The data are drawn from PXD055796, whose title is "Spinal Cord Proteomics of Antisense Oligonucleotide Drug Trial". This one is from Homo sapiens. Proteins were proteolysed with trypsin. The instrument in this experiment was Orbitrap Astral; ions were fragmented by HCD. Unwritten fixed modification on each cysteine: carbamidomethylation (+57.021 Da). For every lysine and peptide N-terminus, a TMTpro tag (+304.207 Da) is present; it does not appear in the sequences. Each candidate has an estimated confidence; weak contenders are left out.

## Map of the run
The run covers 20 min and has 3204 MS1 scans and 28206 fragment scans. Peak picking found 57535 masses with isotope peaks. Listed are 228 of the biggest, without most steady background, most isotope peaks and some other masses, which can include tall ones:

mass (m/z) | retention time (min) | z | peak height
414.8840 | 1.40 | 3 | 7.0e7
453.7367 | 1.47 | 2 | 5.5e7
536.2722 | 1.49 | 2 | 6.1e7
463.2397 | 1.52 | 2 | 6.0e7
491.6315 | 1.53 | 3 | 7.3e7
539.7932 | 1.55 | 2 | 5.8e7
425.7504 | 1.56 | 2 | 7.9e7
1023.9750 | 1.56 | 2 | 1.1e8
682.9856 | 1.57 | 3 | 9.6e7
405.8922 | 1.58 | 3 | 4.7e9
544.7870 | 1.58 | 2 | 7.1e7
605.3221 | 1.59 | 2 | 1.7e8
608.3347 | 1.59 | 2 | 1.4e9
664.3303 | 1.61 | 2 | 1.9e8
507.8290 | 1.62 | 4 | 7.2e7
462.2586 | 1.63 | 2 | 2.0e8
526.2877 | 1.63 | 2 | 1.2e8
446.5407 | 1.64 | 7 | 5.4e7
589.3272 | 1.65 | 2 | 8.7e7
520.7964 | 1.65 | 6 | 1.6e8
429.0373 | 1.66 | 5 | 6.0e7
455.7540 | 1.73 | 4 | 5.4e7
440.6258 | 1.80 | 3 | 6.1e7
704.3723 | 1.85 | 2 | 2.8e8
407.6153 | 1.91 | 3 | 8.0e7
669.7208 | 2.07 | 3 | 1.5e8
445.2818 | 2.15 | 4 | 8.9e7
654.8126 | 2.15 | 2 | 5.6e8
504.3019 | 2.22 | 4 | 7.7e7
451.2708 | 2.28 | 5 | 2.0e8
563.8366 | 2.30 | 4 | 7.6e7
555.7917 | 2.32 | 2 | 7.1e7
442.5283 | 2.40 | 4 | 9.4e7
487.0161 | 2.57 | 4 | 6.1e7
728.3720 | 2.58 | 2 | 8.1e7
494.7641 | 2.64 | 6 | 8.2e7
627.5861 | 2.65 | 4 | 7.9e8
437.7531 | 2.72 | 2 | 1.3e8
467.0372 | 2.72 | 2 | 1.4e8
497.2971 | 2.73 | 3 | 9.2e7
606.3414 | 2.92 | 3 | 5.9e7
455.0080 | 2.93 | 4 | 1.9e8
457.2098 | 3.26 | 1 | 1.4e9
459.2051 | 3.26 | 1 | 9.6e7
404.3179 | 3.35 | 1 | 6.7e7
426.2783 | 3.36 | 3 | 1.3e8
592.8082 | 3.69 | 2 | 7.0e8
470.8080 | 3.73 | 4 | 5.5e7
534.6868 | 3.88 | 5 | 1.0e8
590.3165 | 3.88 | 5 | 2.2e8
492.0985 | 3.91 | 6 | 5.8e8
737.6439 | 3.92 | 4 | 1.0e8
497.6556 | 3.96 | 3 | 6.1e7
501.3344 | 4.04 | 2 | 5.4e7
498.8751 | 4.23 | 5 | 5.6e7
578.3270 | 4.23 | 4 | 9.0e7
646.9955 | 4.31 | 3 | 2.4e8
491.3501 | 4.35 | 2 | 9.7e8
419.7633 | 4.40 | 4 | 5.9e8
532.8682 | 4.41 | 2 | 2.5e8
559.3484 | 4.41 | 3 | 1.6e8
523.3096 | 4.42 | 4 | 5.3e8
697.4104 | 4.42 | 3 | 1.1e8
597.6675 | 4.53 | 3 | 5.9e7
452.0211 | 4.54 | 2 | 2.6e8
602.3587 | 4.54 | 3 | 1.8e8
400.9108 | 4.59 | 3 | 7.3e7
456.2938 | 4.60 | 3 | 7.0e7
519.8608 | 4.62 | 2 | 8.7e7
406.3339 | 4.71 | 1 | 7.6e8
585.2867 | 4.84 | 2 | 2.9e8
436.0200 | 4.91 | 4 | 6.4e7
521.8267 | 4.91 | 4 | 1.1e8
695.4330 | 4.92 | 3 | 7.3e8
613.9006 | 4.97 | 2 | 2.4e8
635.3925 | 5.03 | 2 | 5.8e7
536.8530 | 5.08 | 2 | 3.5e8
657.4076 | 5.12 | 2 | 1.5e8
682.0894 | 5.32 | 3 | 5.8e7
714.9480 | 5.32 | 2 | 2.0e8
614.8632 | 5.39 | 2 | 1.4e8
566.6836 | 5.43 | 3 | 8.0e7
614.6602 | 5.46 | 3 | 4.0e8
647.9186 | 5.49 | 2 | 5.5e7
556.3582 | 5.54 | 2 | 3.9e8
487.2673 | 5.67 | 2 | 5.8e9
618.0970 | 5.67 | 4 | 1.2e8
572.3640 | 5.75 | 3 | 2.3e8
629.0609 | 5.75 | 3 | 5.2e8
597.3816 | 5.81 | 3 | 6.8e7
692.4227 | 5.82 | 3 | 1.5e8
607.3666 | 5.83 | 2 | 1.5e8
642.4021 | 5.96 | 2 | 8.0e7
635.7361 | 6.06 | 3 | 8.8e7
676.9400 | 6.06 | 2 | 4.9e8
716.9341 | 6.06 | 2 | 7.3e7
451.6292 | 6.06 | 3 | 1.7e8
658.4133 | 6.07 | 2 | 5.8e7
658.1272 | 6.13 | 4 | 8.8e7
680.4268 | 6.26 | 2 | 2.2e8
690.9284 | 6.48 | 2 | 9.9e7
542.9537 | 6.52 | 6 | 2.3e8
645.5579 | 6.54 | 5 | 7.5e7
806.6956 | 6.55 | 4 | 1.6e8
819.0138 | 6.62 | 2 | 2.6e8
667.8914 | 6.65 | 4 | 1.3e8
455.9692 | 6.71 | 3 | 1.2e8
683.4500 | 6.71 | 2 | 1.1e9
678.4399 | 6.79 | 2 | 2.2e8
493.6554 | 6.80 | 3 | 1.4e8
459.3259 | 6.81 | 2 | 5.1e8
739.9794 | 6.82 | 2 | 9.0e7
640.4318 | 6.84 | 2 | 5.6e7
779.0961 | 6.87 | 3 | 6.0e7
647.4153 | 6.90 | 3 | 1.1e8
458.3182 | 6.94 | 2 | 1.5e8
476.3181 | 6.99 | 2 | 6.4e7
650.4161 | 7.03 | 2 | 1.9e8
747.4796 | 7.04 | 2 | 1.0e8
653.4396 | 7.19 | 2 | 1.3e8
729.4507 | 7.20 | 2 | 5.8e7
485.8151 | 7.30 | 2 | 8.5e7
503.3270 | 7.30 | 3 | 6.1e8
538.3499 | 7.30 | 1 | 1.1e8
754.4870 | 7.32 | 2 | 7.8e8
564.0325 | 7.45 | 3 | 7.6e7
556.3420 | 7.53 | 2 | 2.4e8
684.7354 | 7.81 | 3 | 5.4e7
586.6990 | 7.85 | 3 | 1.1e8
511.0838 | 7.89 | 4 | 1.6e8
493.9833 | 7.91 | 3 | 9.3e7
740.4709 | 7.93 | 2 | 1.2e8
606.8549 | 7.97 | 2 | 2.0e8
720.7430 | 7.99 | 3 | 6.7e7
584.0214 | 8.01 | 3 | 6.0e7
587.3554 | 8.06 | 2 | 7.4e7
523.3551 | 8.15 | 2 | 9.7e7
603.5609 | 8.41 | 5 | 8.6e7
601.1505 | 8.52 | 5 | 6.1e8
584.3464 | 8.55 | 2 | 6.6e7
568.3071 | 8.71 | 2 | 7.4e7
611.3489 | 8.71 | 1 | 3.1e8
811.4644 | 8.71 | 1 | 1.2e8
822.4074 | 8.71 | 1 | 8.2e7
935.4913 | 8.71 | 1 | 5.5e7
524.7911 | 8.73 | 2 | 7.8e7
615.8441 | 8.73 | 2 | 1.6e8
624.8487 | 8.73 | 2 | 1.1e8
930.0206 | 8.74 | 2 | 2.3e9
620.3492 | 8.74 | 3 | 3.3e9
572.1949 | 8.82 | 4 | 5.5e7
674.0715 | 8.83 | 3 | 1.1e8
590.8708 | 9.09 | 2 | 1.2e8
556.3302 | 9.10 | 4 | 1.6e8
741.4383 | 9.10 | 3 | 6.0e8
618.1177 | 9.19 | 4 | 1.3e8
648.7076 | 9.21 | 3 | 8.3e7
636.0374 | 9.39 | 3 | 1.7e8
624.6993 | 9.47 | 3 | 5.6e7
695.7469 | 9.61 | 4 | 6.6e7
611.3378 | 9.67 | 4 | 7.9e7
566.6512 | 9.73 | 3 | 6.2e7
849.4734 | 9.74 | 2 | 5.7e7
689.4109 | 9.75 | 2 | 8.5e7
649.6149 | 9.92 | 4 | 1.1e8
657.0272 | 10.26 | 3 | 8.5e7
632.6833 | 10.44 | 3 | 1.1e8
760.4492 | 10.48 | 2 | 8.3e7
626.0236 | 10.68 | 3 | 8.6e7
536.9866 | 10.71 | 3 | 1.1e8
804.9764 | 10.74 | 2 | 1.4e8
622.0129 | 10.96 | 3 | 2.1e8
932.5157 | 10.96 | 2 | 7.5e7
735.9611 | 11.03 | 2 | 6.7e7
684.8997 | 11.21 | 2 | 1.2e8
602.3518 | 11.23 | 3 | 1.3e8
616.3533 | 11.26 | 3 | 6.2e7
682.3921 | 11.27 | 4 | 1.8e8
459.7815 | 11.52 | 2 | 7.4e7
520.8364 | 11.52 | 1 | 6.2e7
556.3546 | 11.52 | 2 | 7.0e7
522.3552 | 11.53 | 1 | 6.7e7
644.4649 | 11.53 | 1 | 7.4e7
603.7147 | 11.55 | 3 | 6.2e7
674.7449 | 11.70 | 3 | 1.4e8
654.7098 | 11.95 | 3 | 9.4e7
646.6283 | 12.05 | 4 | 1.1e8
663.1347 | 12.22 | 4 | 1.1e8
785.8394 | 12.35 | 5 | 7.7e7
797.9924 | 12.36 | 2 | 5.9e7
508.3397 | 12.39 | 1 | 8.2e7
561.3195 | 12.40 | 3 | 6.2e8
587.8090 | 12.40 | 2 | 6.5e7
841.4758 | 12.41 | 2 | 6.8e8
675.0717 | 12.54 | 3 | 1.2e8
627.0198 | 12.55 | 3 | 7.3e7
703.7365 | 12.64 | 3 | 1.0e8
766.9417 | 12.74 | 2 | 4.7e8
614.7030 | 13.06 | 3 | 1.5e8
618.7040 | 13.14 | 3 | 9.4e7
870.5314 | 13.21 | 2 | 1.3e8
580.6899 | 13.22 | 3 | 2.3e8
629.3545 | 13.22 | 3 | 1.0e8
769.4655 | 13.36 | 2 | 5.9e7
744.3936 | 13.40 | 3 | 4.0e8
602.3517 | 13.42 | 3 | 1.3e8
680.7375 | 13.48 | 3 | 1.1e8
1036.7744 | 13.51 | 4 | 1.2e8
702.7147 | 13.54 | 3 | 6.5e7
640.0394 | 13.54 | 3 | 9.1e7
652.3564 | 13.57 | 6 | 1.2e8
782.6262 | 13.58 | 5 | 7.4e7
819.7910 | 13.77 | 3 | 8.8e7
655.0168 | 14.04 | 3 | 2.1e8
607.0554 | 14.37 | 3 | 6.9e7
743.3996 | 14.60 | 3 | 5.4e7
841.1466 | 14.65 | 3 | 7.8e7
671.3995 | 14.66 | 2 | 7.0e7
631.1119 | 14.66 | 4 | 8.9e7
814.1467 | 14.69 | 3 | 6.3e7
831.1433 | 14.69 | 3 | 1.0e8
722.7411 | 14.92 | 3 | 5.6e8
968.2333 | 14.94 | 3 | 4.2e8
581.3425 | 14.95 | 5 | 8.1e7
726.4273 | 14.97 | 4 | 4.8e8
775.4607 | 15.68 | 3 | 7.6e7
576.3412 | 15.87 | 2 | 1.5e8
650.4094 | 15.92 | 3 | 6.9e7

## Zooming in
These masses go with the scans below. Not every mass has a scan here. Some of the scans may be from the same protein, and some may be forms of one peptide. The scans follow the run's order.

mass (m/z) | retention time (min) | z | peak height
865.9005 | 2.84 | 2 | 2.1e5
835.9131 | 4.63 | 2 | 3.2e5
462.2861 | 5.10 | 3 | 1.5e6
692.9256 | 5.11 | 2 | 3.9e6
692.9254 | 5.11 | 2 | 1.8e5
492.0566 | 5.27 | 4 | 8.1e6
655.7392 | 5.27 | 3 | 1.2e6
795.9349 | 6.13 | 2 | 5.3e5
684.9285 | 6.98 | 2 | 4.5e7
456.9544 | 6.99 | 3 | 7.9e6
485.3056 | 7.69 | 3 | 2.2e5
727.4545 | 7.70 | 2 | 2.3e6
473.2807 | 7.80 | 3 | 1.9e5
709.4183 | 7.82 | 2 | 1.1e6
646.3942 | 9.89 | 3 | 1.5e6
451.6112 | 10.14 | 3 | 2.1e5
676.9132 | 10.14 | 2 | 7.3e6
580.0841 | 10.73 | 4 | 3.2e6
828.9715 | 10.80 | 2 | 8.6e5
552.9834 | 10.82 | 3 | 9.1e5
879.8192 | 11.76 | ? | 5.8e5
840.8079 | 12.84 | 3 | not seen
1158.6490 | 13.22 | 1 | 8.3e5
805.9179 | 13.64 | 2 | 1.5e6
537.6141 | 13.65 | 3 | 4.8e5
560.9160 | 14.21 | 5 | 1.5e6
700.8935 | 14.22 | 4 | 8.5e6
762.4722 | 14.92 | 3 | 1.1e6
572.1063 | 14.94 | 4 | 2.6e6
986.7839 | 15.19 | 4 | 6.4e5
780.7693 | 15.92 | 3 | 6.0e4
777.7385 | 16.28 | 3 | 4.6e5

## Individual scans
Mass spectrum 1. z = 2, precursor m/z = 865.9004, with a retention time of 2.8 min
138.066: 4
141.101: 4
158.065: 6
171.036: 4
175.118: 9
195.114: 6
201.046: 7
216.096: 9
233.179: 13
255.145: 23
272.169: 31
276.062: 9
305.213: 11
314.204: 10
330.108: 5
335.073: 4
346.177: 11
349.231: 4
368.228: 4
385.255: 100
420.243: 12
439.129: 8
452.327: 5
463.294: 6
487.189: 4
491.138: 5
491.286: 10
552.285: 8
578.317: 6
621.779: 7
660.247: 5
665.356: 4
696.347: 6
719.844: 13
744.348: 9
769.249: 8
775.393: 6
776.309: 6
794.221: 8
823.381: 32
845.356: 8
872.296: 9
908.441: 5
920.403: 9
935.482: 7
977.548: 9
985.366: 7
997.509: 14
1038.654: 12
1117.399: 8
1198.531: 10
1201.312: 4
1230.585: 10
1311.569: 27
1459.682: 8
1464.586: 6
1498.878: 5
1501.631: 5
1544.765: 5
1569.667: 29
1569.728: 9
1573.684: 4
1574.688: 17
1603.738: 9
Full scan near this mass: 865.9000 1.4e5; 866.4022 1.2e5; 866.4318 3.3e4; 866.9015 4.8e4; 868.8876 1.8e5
Proposed sequence: DASSQDCYDIPR
Estimated confidence: 0.99
Other possibilities: n/a
Source protein: GRB2-associated-binding protein 1 (GAB1, Q13480)
Ion assignments: 175.118 y1, 255.145 y2-NH3, 272.169 y2, 368.228 y3-NH3, 385.255 y3, 420.243 b1, 439.129 int DCY, 491.286 b2, 578.317 b3, 775.393 b5-H2O, 823.381 y6, 908.441 b6, 920.403 y7-H2O, 1311.569 y11

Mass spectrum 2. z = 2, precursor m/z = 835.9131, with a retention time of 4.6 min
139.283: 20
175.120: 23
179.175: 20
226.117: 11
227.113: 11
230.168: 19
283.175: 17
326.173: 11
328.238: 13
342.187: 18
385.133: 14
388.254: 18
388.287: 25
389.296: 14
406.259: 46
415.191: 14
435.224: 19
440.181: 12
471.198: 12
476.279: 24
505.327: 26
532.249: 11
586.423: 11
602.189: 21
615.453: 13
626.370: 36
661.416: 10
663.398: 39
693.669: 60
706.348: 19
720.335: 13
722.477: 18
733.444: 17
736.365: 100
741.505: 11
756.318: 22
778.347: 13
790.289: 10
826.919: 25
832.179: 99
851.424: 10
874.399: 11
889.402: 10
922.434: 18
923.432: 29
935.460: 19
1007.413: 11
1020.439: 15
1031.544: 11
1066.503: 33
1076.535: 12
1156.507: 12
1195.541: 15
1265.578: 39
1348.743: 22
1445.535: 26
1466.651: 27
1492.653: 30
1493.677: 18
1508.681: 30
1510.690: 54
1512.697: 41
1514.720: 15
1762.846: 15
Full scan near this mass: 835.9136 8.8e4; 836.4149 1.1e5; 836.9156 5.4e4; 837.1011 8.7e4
Proposed sequence: TVEDADMELTSR
Estimated confidence: 0.99
Other possibilities: n/a
Source protein: Anaphase-promoting complex subunit 5 (ANAPC5, Q9UJX4)
Ion assignments: 175.120 y1, 406.259 b1, 476.279 y4, 505.327 b2, 736.365 y6, 826.919 precursor-H2O²⁺, 922.434 y8, 935.460 b6, 1020.439 y9-NH3, 1066.503 b7, 1195.541 b8, 1265.578 y11

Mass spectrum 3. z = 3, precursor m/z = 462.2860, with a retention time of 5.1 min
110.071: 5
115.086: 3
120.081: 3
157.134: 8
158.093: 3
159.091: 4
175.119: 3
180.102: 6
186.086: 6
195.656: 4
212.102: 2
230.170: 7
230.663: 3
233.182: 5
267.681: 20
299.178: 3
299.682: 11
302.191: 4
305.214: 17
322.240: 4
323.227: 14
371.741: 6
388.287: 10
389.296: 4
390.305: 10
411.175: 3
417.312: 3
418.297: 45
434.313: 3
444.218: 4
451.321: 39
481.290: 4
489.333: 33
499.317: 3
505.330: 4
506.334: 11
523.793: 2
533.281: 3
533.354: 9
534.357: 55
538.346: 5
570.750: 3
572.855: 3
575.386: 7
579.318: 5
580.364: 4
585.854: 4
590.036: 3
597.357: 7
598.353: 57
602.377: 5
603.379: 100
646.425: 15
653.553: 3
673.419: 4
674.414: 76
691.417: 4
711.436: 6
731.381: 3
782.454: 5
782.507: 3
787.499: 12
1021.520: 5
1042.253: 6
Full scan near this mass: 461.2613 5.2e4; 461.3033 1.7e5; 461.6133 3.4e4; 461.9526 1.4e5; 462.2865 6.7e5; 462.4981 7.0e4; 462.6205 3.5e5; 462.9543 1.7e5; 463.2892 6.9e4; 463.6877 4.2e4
Proposed sequence: IANAIM(+15.99)K
Estimated confidence: 0.99
Other possibilities: n/a
Source protein: Fumarate hydratase, mitochondrial (FH, P07954)
Ion assignments: 158.093 int AN-CO, 186.086 int AN, 267.681 y2-CH4SO²⁺, 299.682 y2²⁺, 305.214 intact tag, 390.305 a1, 418.297 b1, 451.321 y1, 489.333 b2, 534.357 y2-CH4SO, 575.386 a3, 598.353 y2, 603.379 b3, 674.414 b4, 711.436 y3, 787.499 b5

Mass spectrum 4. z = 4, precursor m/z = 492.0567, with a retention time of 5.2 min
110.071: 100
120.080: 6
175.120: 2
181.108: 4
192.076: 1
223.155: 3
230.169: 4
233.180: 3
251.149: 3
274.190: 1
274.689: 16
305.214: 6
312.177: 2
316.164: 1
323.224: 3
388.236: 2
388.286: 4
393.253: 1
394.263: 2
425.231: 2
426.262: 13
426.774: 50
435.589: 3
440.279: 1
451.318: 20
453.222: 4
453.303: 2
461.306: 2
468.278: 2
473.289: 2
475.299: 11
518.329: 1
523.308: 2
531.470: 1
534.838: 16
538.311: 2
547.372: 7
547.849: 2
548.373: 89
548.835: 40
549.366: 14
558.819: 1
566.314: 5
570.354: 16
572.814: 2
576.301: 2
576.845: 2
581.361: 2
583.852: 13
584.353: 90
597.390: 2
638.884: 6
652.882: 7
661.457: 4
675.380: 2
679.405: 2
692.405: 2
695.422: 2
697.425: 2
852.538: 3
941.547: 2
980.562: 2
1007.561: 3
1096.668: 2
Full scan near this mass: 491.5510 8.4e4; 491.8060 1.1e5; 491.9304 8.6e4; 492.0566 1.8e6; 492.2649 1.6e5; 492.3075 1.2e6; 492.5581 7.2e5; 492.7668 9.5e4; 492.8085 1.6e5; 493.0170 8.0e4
Proposed sequence: KDPFAHLPK
Estimated confidence: 0.99
Other possibilities: n/a
Source protein: Elongation factor 1-gamma (EEF1G, P26641)
Ion assignments: 110.071 H immonium, 120.080 F immonium, 223.155 int HL-CO, 251.149 int HL, 274.689 y2²⁺, 305.214 intact tag, 316.164 int PFA, 426.774 b2²⁺, 435.589 b6³⁺, 451.318 y1, 453.222 int PFAH, 473.289 b7³⁺, 475.299 b3²⁺, 548.373 y2, 548.835 b4²⁺, 584.353 b5²⁺, 652.882 b6²⁺, 661.457 y3, 852.538 b2, 1096.668 b4

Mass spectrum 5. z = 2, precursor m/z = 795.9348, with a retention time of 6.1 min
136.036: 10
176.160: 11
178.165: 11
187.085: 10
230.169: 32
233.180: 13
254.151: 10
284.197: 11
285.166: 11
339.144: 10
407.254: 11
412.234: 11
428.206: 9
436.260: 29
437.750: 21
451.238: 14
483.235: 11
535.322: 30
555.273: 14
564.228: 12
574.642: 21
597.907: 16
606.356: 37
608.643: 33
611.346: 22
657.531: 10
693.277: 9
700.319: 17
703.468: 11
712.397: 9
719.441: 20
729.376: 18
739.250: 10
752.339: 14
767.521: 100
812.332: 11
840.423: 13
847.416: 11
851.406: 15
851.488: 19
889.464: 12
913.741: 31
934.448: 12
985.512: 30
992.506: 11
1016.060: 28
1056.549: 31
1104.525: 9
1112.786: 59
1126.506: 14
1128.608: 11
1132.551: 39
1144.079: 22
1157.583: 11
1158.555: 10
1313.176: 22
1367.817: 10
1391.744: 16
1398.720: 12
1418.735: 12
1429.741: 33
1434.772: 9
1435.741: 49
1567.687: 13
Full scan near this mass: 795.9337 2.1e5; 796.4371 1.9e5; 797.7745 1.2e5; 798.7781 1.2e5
Proposed sequence: MVALCTCK
Estimated confidence: 0.99
Other possibilities: n/a
Source protein: CDGSH iron-sulfur domain-containing protein 3, mitochondrial (CISD3, P0C7P0)
Ion assignments: 428.206 y4-NH3²⁺, 436.260 b1, 535.322 b2, 606.356 b3, 611.346 y2, 712.397 y3, 719.441 b4, 985.512 y5, 1056.549 y6

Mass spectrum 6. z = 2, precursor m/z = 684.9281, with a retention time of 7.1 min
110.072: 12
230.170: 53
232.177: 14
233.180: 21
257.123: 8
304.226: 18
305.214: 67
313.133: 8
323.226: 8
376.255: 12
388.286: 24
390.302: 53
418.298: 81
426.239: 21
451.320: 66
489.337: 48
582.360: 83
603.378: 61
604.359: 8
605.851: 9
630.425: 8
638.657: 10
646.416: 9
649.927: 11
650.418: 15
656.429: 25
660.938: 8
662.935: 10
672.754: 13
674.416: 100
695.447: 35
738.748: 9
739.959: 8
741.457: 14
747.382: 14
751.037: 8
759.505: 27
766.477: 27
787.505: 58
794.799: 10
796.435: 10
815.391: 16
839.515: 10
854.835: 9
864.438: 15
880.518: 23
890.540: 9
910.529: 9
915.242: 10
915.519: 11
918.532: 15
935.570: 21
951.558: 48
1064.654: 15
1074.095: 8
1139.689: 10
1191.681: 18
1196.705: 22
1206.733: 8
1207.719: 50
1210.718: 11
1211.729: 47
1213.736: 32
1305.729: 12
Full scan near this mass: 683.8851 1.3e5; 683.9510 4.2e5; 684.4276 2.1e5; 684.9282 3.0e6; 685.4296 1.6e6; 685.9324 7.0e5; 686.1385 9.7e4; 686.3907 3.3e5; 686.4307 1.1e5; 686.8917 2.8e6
Relative to scan 3, this peptide measures about 15.99 Da lighter. Shared peaks include scan 3's b1, b2, b3, b4, b5 and y1. Shifted by that mass: scan 3's y2 to 582.360, y3 to 695.447.
Proposed sequence: IANAIMK
Estimated confidence: 0.99
Other possibilities: n/a
Source protein: Fumarate hydratase, mitochondrial (FH, P07954)
Ion assignments: 257.123 int ANA, 305.214 intact tag, 390.302 a1, 418.298 b1, 451.320 y1, 489.337 b2, 582.360 y2, 603.378 b3, 646.416 a4, 674.416 b4, 695.447 y3, 759.505 a5, 766.477 y4, 787.505 b5, 880.518 y5, 890.540 a6, 918.532 b6, 951.558 y6

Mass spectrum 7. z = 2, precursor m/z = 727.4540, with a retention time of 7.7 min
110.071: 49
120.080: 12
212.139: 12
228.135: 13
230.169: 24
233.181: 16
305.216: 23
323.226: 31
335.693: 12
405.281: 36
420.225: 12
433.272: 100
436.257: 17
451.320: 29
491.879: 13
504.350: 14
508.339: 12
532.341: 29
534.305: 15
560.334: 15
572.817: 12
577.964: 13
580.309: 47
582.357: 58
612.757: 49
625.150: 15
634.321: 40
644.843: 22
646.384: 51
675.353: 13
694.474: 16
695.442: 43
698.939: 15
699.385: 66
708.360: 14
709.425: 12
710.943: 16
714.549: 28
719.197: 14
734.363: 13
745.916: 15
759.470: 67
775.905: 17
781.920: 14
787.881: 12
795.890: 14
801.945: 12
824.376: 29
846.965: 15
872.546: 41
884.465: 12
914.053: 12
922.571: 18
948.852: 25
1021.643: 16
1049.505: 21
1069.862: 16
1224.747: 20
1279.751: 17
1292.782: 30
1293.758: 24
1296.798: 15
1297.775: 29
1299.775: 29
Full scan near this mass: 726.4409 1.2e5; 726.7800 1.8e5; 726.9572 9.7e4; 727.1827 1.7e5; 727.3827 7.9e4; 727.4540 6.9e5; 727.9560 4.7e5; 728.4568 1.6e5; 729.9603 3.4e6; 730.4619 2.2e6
Proposed sequence: QVNILMK
Estimated confidence: 0.99
Other possibilities: n/a
Source protein: Exocyst complex component 1 (EXOC1, Q9NV70)
Ion assignments: 305.216 intact tag, 405.281 a1, 433.272 b1, 451.320 y1, 504.350 a2, 532.341 b2, 582.357 y2, 646.384 b3, 695.442 y3, 759.470 b4, 872.546 b5, 922.571 y5, 1021.643 y6

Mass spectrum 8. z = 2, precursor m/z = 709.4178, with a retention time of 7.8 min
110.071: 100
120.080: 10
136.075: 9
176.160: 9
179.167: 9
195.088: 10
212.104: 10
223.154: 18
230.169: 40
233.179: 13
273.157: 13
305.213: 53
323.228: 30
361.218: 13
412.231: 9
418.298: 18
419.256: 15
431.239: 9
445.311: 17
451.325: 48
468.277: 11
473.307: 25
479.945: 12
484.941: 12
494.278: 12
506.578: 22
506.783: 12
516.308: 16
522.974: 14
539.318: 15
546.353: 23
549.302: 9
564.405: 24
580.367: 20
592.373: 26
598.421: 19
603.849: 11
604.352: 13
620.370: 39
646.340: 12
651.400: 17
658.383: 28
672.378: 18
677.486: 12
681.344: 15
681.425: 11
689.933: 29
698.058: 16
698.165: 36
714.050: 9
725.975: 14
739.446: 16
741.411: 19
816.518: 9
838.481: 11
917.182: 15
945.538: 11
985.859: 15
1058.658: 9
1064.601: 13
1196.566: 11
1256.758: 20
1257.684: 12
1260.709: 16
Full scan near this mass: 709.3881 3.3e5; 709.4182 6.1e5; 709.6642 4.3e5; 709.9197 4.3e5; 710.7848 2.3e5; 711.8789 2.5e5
Proposed sequence: PAFFAEK
Estimated confidence: 0.98
Other possibilities: n/a
Source protein: Annexin A1 (ANXA1, P04083)
Ion assignments: 120.080 F immonium, 305.213 intact tag, 445.311 a2, 451.325 y1, 473.307 b2, 580.367 y2, 592.373 a3, 620.370 b3, 651.400 y3, 838.481 b5, 945.538 y5

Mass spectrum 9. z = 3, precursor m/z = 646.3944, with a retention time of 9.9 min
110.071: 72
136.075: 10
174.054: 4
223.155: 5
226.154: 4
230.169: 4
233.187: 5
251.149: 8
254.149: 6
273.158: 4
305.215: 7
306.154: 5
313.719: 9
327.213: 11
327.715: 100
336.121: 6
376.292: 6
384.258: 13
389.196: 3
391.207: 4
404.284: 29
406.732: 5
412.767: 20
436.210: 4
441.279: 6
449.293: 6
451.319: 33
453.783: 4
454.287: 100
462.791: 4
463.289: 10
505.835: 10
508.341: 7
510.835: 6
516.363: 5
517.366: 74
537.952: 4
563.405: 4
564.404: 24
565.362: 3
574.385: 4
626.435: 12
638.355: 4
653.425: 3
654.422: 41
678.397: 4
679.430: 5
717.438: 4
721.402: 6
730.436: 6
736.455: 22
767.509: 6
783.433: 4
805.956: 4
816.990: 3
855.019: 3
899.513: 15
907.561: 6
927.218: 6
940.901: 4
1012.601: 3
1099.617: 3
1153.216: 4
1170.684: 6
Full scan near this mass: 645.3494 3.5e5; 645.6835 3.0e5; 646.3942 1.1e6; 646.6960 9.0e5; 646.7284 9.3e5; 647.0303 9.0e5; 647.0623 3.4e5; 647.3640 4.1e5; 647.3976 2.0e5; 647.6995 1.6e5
Proposed sequence: VLHIGTIYGDLK
Estimated confidence: 0.99
Other possibilities: n/a
Source protein: Alanine--tRNA ligase, cytoplasmic (AARS1, P49588)
Ion assignments: 110.071 H immonium, 136.075 Y immonium, 223.155 int LH-CO, 251.149 int LH, 305.215 intact tag, 327.715 b3²⁺, 336.121 int YGD, 376.292 a1, 384.258 b4²⁺, 404.284 b1, 412.767 b5²⁺, 451.319 y1, 454.287 b6-H2O²⁺, 463.289 b6²⁺, 510.835 b7-H2O²⁺, 517.366 b2, 564.404 y2, 626.435 a3, 654.422 b3, 679.430 y3, 736.455 y4, 767.509 b4, 899.513 y5, 907.561 b6-H2O, 1012.601 y6, 1170.684 y8

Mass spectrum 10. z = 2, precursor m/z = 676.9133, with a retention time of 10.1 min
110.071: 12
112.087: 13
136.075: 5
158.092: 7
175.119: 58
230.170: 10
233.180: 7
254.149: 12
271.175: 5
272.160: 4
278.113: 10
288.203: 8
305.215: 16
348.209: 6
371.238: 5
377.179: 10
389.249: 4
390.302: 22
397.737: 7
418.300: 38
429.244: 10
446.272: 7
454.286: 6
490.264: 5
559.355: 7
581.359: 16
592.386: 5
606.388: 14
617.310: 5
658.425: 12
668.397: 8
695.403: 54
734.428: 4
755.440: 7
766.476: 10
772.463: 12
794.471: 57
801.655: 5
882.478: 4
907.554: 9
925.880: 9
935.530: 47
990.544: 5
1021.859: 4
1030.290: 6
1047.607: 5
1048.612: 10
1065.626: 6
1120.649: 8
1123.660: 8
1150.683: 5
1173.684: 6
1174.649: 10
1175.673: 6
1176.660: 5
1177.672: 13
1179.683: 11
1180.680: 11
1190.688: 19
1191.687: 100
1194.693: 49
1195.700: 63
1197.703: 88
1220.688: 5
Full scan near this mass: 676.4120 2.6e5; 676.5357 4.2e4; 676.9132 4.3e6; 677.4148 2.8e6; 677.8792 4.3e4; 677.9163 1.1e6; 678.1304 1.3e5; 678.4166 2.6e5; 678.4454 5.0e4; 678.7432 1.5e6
Proposed sequence: IYNVIGTLR
Estimated confidence: 0.99
Other possibilities: n/a
Source protein: Putative N-acetylated-alpha-linked acidic dipeptidase (FOLH1B, Q9HBA9) (or a close relative)
Ion assignments: 112.087 R-NH3 immonium, 136.075 Y immonium, 158.092 y1-NH3, 175.119 y1, 254.149 int IGT-H2O, 271.175 y2-NH3, 272.160 int IGT, 278.113 int YN, 288.203 y2, 305.215 intact tag, 371.238 y3-H2O, 377.179 int YNV, 389.249 y3, 390.302 a1, 418.300 b1, 429.244 y4-NH3, 446.272 y4, 490.264 int YNVI, 559.355 y5, 581.359 b2, 658.425 y6, 668.397 precursor-NH3²⁺, 695.403 b3, 755.440 y7-NH3, 766.476 a4, 772.463 y7, 794.471 b4, 907.554 b5, 935.530 y8, 1047.607 b7-H2O, 1065.626 b7

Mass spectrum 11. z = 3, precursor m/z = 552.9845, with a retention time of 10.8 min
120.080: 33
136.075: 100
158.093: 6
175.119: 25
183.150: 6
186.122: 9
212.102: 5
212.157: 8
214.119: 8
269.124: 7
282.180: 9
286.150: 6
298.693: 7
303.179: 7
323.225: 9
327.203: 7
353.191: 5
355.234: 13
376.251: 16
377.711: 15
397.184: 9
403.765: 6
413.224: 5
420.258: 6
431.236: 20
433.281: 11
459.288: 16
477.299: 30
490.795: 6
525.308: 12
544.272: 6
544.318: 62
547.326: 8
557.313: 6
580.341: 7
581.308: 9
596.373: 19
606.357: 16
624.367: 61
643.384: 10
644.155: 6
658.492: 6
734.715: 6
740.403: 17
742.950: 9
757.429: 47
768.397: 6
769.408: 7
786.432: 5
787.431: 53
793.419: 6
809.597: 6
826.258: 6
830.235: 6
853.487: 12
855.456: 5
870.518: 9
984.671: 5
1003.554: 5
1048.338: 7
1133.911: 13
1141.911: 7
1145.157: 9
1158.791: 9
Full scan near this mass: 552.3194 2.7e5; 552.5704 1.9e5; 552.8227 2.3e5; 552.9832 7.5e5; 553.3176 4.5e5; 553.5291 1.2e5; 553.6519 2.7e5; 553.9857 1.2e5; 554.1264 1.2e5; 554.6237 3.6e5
Proposed sequence: ATFYLNVLQQR
Estimated confidence: 0.99
Other possibilities: n/a
Source protein: Coatomer subunit gamma-2 (COPG2, Q9UBF2)
Ion assignments: 120.080 F immonium, 136.075 Y immonium, 158.093 y1-NH3, 175.119 y1, 186.122 int NV-CO, 214.119 int NV, 286.150 y2-NH3, 303.179 y2, 327.203 int LNV, 376.251 b1, 413.224 y3-H2O, 431.236 y3, 459.288 b2-H2O, 477.299 b2, 544.318 y4, 596.373 a3, 606.357 b3-H2O, 624.367 b3, 643.384 y5, 740.403 y6-NH3, 757.429 y6, 787.431 b4, 853.487 y7-NH3, 870.518 y7

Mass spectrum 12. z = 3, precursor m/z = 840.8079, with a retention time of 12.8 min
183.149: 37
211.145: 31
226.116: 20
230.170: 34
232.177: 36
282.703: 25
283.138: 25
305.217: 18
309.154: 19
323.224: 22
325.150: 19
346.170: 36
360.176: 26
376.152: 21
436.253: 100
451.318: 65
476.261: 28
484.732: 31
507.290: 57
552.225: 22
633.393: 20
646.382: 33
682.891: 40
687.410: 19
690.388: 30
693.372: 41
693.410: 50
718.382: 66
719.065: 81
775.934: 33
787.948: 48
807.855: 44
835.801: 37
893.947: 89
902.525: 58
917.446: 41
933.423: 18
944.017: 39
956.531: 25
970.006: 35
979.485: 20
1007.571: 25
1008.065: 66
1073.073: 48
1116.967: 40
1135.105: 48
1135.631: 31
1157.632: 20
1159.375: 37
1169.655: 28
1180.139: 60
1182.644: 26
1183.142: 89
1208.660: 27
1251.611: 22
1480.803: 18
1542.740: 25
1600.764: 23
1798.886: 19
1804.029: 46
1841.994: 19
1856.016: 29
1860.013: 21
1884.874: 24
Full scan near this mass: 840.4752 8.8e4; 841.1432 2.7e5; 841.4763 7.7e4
Proposed sequence: MAPNPLLDTMRPDSLLK
Estimated confidence: 0.90
Other possibilities: n/a
Source protein: Autophagy-related protein 2 homolog A (ATG2A, Q2TAZ0)
Ion assignments: 282.703 y2²⁺, 436.253 b1, 451.318 y1, 507.290 b2, 682.891 y9²⁺, 690.388 a4, 718.382 b4, 787.948 y11-H2O²⁺, 970.006 b15-H2O²⁺, 1007.571 y15²⁺

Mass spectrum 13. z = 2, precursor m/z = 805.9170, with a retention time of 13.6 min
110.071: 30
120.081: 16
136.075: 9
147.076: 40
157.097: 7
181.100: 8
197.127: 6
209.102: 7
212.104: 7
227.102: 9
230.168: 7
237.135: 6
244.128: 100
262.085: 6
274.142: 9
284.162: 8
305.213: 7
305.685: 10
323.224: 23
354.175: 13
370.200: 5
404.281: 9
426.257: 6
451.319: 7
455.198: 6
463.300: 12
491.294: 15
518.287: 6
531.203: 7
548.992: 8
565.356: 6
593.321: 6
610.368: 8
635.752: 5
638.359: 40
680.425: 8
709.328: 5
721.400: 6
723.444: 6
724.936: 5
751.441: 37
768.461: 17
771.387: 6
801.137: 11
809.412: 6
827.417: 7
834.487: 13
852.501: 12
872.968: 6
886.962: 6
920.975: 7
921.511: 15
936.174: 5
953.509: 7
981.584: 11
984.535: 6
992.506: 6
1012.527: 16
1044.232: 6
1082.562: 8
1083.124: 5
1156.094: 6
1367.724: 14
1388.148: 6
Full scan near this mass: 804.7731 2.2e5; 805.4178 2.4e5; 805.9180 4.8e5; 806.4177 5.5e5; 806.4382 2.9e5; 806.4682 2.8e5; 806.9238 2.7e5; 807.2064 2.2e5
Proposed sequence: WFLTCINQPQ
Estimated confidence: 0.99
Other possibilities: n/a
Source protein: Elongation factor 1-gamma (EEF1G, P26641)
Ion assignments: 120.081 F immonium, 147.076 y1, 227.102 y2-NH3, 244.128 y2, 262.085 int TC, 305.213 intact tag, 354.175 y3-H2O, 463.300 a1, 491.294 b1, 610.368 a2, 638.359 b2, 723.444 a3, 751.441 b3, 834.487 b4-H2O, 852.501 b4, 1012.527 b5, 1367.724 b8

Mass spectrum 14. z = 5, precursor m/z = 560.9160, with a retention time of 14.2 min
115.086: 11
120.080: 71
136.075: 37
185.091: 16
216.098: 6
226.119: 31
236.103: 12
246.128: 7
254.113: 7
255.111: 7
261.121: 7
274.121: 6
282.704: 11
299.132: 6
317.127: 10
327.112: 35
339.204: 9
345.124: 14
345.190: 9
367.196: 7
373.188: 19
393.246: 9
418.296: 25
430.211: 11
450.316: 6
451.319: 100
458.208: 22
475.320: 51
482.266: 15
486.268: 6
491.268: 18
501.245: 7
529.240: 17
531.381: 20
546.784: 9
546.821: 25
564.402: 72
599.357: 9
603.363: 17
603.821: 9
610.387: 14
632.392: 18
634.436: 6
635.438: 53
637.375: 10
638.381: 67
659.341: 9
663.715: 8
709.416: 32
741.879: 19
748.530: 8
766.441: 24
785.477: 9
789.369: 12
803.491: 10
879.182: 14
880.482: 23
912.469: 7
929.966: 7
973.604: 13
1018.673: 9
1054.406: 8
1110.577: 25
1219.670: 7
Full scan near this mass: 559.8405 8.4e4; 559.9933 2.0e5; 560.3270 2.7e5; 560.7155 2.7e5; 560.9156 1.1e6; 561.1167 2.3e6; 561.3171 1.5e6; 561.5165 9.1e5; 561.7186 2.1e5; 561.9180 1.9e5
Proposed sequence: LGYAGNTEPQFIIPSCIAIK
Estimated confidence: 0.99
Other possibilities: n/a
Source protein: Actin-related protein 3 (ACTR3, P61158)
Ion assignments: 120.080 F immonium, 136.075 Y immonium, 185.091 int PS, 216.098 int NT, 226.119 int PQ, 246.128 int CI-CO, 274.121 int CI, 282.704 y2²⁺, 327.112 int PSC-H2O, 345.124 int PSC, 373.188 int PQF, 418.296 b1, 451.319 y1, 458.208 int IPSC, 475.320 b2, 486.268 int PQFI, 529.240 int PSCIA, 546.821 y7²⁺, 564.402 y2, 599.357 int PQFII, 603.363 y8²⁺, 610.387 a3, 635.438 y3, 638.381 b3, 709.416 b4, 748.530 y4, 766.441 b5, 880.482 b6, 1110.577 b8

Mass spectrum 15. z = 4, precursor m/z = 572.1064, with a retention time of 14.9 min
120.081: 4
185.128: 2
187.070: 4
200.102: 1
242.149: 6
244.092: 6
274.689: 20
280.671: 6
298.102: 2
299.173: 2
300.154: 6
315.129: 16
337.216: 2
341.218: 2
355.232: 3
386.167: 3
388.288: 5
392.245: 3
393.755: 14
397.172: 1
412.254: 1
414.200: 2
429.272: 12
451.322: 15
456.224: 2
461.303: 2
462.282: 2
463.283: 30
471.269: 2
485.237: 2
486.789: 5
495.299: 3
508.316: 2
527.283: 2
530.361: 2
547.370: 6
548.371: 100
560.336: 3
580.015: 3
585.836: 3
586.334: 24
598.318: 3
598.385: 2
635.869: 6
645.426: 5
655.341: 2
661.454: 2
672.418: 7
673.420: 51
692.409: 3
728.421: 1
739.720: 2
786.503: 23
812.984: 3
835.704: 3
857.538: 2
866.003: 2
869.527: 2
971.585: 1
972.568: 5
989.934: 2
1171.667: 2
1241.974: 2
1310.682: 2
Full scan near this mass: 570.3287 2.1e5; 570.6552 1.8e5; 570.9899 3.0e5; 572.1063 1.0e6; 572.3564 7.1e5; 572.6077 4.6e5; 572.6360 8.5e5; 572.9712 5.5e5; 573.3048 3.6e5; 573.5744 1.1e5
Proposed sequence: SAPLIADQAVLQLLPK
Estimated confidence: 0.99
Other possibilities: n/a
Source protein: Neutral cholesterol ester hydrolase 1 (NCEH1, Q6PIU2)
Ion assignments: 185.128 int IA, 187.070 int AD, 200.102 int QA, 242.149 int LQ, 244.092 int DQ, 274.689 y2²⁺, 299.173 int QAV, 300.154 int IAD, 315.129 int ADQ, 341.218 int VLQ, 355.232 int LQL, 386.167 int ADQA, 392.245 b1, 412.254 int QAVL, 414.200 int DQAV, 451.322 y1, 463.283 b2, 530.361 y2-H2O, 548.371 y2, 560.336 b3, 645.426 a4, 661.454 y3, 673.420 b4, 786.503 b5, 857.538 b6, 972.568 b7, 1171.667 b9

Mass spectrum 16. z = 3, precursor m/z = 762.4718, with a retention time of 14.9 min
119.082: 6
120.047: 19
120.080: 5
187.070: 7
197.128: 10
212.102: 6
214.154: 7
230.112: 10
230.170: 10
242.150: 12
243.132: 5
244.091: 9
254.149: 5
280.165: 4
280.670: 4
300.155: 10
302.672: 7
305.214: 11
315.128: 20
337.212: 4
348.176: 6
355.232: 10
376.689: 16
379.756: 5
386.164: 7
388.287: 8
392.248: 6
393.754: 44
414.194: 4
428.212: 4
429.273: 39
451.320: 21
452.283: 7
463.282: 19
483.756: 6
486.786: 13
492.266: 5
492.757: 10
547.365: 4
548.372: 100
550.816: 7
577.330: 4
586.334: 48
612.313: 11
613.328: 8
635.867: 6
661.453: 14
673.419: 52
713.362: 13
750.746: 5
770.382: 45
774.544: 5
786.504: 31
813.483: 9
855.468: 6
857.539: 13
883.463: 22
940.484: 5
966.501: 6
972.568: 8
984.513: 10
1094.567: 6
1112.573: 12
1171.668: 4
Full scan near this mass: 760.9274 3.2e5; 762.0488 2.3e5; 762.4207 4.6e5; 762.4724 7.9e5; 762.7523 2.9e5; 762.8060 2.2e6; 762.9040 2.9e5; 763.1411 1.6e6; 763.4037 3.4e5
Same neutral mass as scan 15, in a different charge state and at about the same time. Shared peaks include that scan's b4, b5, b6, b7, b9, y1, y2 and y3.
Proposed sequence: SAPLIADQAVLQLLPK
Estimated confidence: 0.99
Other possibilities: n/a
Source protein: Neutral cholesterol ester hydrolase 1 (NCEH1, Q6PIU2)
Ion assignments: 300.155 int IAD, 305.214 intact tag, 315.128 int ADQ, 355.232 int LQL, 386.164 int ADQA, 392.248 b1, 428.212 int IADQ, 451.320 y1, 452.283 int QLLP, 463.282 b2, 548.372 y2, 661.453 y3, 673.419 b4, 774.544 y4, 786.504 b5, 857.539 b6, 972.568 b7, 1171.668 b9

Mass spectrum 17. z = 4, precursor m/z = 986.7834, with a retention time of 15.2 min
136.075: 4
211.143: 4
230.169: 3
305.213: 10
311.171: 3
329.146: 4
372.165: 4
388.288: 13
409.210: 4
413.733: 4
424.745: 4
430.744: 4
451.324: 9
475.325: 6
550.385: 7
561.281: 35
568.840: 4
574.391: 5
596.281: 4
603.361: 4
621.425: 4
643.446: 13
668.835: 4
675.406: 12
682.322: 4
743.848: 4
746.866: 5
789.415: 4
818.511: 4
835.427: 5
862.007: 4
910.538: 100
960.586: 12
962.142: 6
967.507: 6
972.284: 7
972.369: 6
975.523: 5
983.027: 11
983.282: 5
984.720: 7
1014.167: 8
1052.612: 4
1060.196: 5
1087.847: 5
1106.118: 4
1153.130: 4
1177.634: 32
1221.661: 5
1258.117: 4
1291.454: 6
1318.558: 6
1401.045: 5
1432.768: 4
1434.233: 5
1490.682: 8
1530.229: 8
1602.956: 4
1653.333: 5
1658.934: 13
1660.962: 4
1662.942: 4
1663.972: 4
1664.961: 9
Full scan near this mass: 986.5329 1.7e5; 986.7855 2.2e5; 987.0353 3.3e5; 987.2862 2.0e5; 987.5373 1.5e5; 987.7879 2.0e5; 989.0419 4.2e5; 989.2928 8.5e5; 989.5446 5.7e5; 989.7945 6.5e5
Proposed sequence: GIEACTNAADALLQCMNVALRPGHDLLLAVK as its M+1 isotope
Estimated confidence: 0.90
Other possibilities: n/a
Source protein: Exocyst complex component 1 (EXOC1, Q9NV70)
Ion assignments: 305.213 intact tag, 451.324 y1, 475.325 b2, 550.385 y2, 621.425 y3, 675.406 b4, 818.511 y12²⁺, 835.427 b5, 960.586 y15²⁺, 1106.118 y17²⁺, 1653.333 b28-NH3²⁺

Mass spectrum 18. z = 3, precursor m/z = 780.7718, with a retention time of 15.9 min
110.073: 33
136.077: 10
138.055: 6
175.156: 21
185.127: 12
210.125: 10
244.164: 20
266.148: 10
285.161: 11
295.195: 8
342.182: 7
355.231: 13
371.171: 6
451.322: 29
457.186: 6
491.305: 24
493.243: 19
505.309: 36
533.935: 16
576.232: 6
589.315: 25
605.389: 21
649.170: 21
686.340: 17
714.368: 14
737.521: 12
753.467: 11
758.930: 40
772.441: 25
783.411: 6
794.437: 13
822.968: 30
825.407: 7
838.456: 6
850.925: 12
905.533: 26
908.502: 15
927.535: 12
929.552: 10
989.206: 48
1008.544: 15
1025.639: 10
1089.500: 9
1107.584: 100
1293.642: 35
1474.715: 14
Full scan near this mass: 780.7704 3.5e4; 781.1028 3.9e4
Proposed sequence: unidentified

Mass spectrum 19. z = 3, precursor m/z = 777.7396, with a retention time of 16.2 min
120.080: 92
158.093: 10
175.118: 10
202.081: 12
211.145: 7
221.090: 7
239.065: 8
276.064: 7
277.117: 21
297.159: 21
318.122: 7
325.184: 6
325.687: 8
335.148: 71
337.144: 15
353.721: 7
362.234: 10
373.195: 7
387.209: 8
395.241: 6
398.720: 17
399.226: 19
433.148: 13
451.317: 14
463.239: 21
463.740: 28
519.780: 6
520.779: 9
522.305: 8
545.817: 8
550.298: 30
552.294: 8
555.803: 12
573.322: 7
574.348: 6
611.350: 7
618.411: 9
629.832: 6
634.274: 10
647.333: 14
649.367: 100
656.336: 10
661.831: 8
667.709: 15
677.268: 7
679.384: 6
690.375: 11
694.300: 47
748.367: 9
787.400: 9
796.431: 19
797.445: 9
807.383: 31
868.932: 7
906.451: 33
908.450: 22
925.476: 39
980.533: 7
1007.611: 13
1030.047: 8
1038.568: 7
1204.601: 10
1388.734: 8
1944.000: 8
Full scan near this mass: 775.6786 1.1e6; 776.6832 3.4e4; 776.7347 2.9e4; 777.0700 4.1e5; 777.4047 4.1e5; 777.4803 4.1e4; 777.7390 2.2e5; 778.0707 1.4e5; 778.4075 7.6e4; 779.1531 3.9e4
Proposed sequence: GGMVFELANSIVLPFDCR as its M+2 isotope
Estimated confidence: 0.98
Other possibilities: n/a
Source protein: Putative N-acetylated-alpha-linked acidic dipeptidase (FOLH1B, Q9HBA9) (or a close relative)
Ion assignments: 120.080 F immonium, 158.093 y1-NH3, 175.118 y1, 202.081 int NS, 211.145 int LP, 276.064 int DC, 277.117 int FE, 318.122 y2-NH3, 335.148 y2, 362.234 b1, 433.148 y3-NH3, 522.305 a3, 550.298 b3, 649.367 b4, 677.268 y5-NH3, 694.300 y5, 796.431 b5, 807.383 y6, 906.451 y7, 925.476 b6, 1038.568 b7

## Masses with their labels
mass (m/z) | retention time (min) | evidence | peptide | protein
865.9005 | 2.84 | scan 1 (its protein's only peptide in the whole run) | DASSQDCYDIPR | GAB1 (rests on one peptide)
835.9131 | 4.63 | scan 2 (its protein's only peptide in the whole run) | TVEDADMELTSR | ANAPC5 (rests on one peptide)
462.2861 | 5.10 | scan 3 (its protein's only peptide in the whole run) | IANAIM(+15.99)K | FH (rests on one peptide)
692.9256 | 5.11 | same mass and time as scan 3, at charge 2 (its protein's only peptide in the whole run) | IANAIM(+15.99)K | FH (rests on one peptide)
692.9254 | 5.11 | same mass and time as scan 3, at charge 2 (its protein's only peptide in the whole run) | IANAIM(+15.99)K | FH (rests on one peptide)
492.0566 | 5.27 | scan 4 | KDPFAHLPK | EEF1G
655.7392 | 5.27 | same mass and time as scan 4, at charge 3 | KDPFAHLPK | EEF1G
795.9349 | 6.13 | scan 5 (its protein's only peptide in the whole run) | MVALCTCK | CISD3 (rests on one peptide)
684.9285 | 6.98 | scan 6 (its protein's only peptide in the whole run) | IANAIMK | FH (rests on one peptide)
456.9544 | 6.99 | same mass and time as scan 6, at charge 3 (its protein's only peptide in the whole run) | IANAIMK | FH (rests on one peptide)
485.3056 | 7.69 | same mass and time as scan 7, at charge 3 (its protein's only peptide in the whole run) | QVNILMK | EXOC1 (rests on one peptide)
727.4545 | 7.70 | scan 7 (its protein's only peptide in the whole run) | QVNILMK | EXOC1 (rests on one peptide)
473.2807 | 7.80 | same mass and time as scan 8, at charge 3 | PAFFAEK | ANXA1
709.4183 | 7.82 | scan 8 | PAFFAEK | ANXA1
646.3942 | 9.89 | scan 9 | VLHIGTIYGDLK | AARS1
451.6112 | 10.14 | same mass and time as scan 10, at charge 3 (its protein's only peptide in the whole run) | IYNVIGTLR | FOLH1B (or a close relative) (rests on one peptide)
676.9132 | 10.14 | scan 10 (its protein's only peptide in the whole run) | IYNVIGTLR | FOLH1B (or a close relative) (rests on one peptide)
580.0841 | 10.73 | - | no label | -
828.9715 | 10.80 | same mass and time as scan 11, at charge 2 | ATFYLNVLQQR | COPG2
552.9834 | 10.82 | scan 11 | ATFYLNVLQQR | COPG2
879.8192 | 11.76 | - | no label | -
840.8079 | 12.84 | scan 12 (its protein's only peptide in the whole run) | MAPNPLLDTMRPDSLLK | ATG2A (rests on one peptide)
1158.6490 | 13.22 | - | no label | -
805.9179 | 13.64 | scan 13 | WFLTCINQPQ | EEF1G
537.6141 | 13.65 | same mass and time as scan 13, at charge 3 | WFLTCINQPQ | EEF1G
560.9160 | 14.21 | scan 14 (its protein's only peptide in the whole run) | LGYAGNTEPQFIIPSCIAIK | ACTR3 (rests on one peptide)
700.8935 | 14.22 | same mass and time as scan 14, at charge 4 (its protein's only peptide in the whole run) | LGYAGNTEPQFIIPSCIAIK | ACTR3 (rests on one peptide)
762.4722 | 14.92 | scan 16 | SAPLIADQAVLQLLPK | NCEH1
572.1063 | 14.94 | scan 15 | SAPLIADQAVLQLLPK | NCEH1
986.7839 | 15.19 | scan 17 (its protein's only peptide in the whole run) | GIEACTNAADALLQCMNVALRPGHDLLLAVK as its M+1 isotope | EXOC1 (rests on one peptide)
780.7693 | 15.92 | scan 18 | no label | -
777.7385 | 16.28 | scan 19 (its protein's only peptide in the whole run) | GGMVFELANSIVLPFDCR as its M+2 isotope | FOLH1B (or a close relative) (rests on one peptide)

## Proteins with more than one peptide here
- Scans 4 and 13: 2 peptides of Elongation factor 1-gamma (EEF1G, P26641). These scans cover residues 190-199 and 277-285 of its 437 residues.
- Scans 7 and 17: 2 peptides of Exocyst complex component 1 (EXOC1, Q9NV70). These scans cover residues 213-219 and 300-330 of its 894 residues.
- Scans 10 and 19: 2 peptides of Putative N-acetylated-alpha-linked acidic dipeptidase (FOLH1B, Q9HBA9). These scans cover residues 47-55 and 273-290 of its 442 residues. Each could also come from a close relative.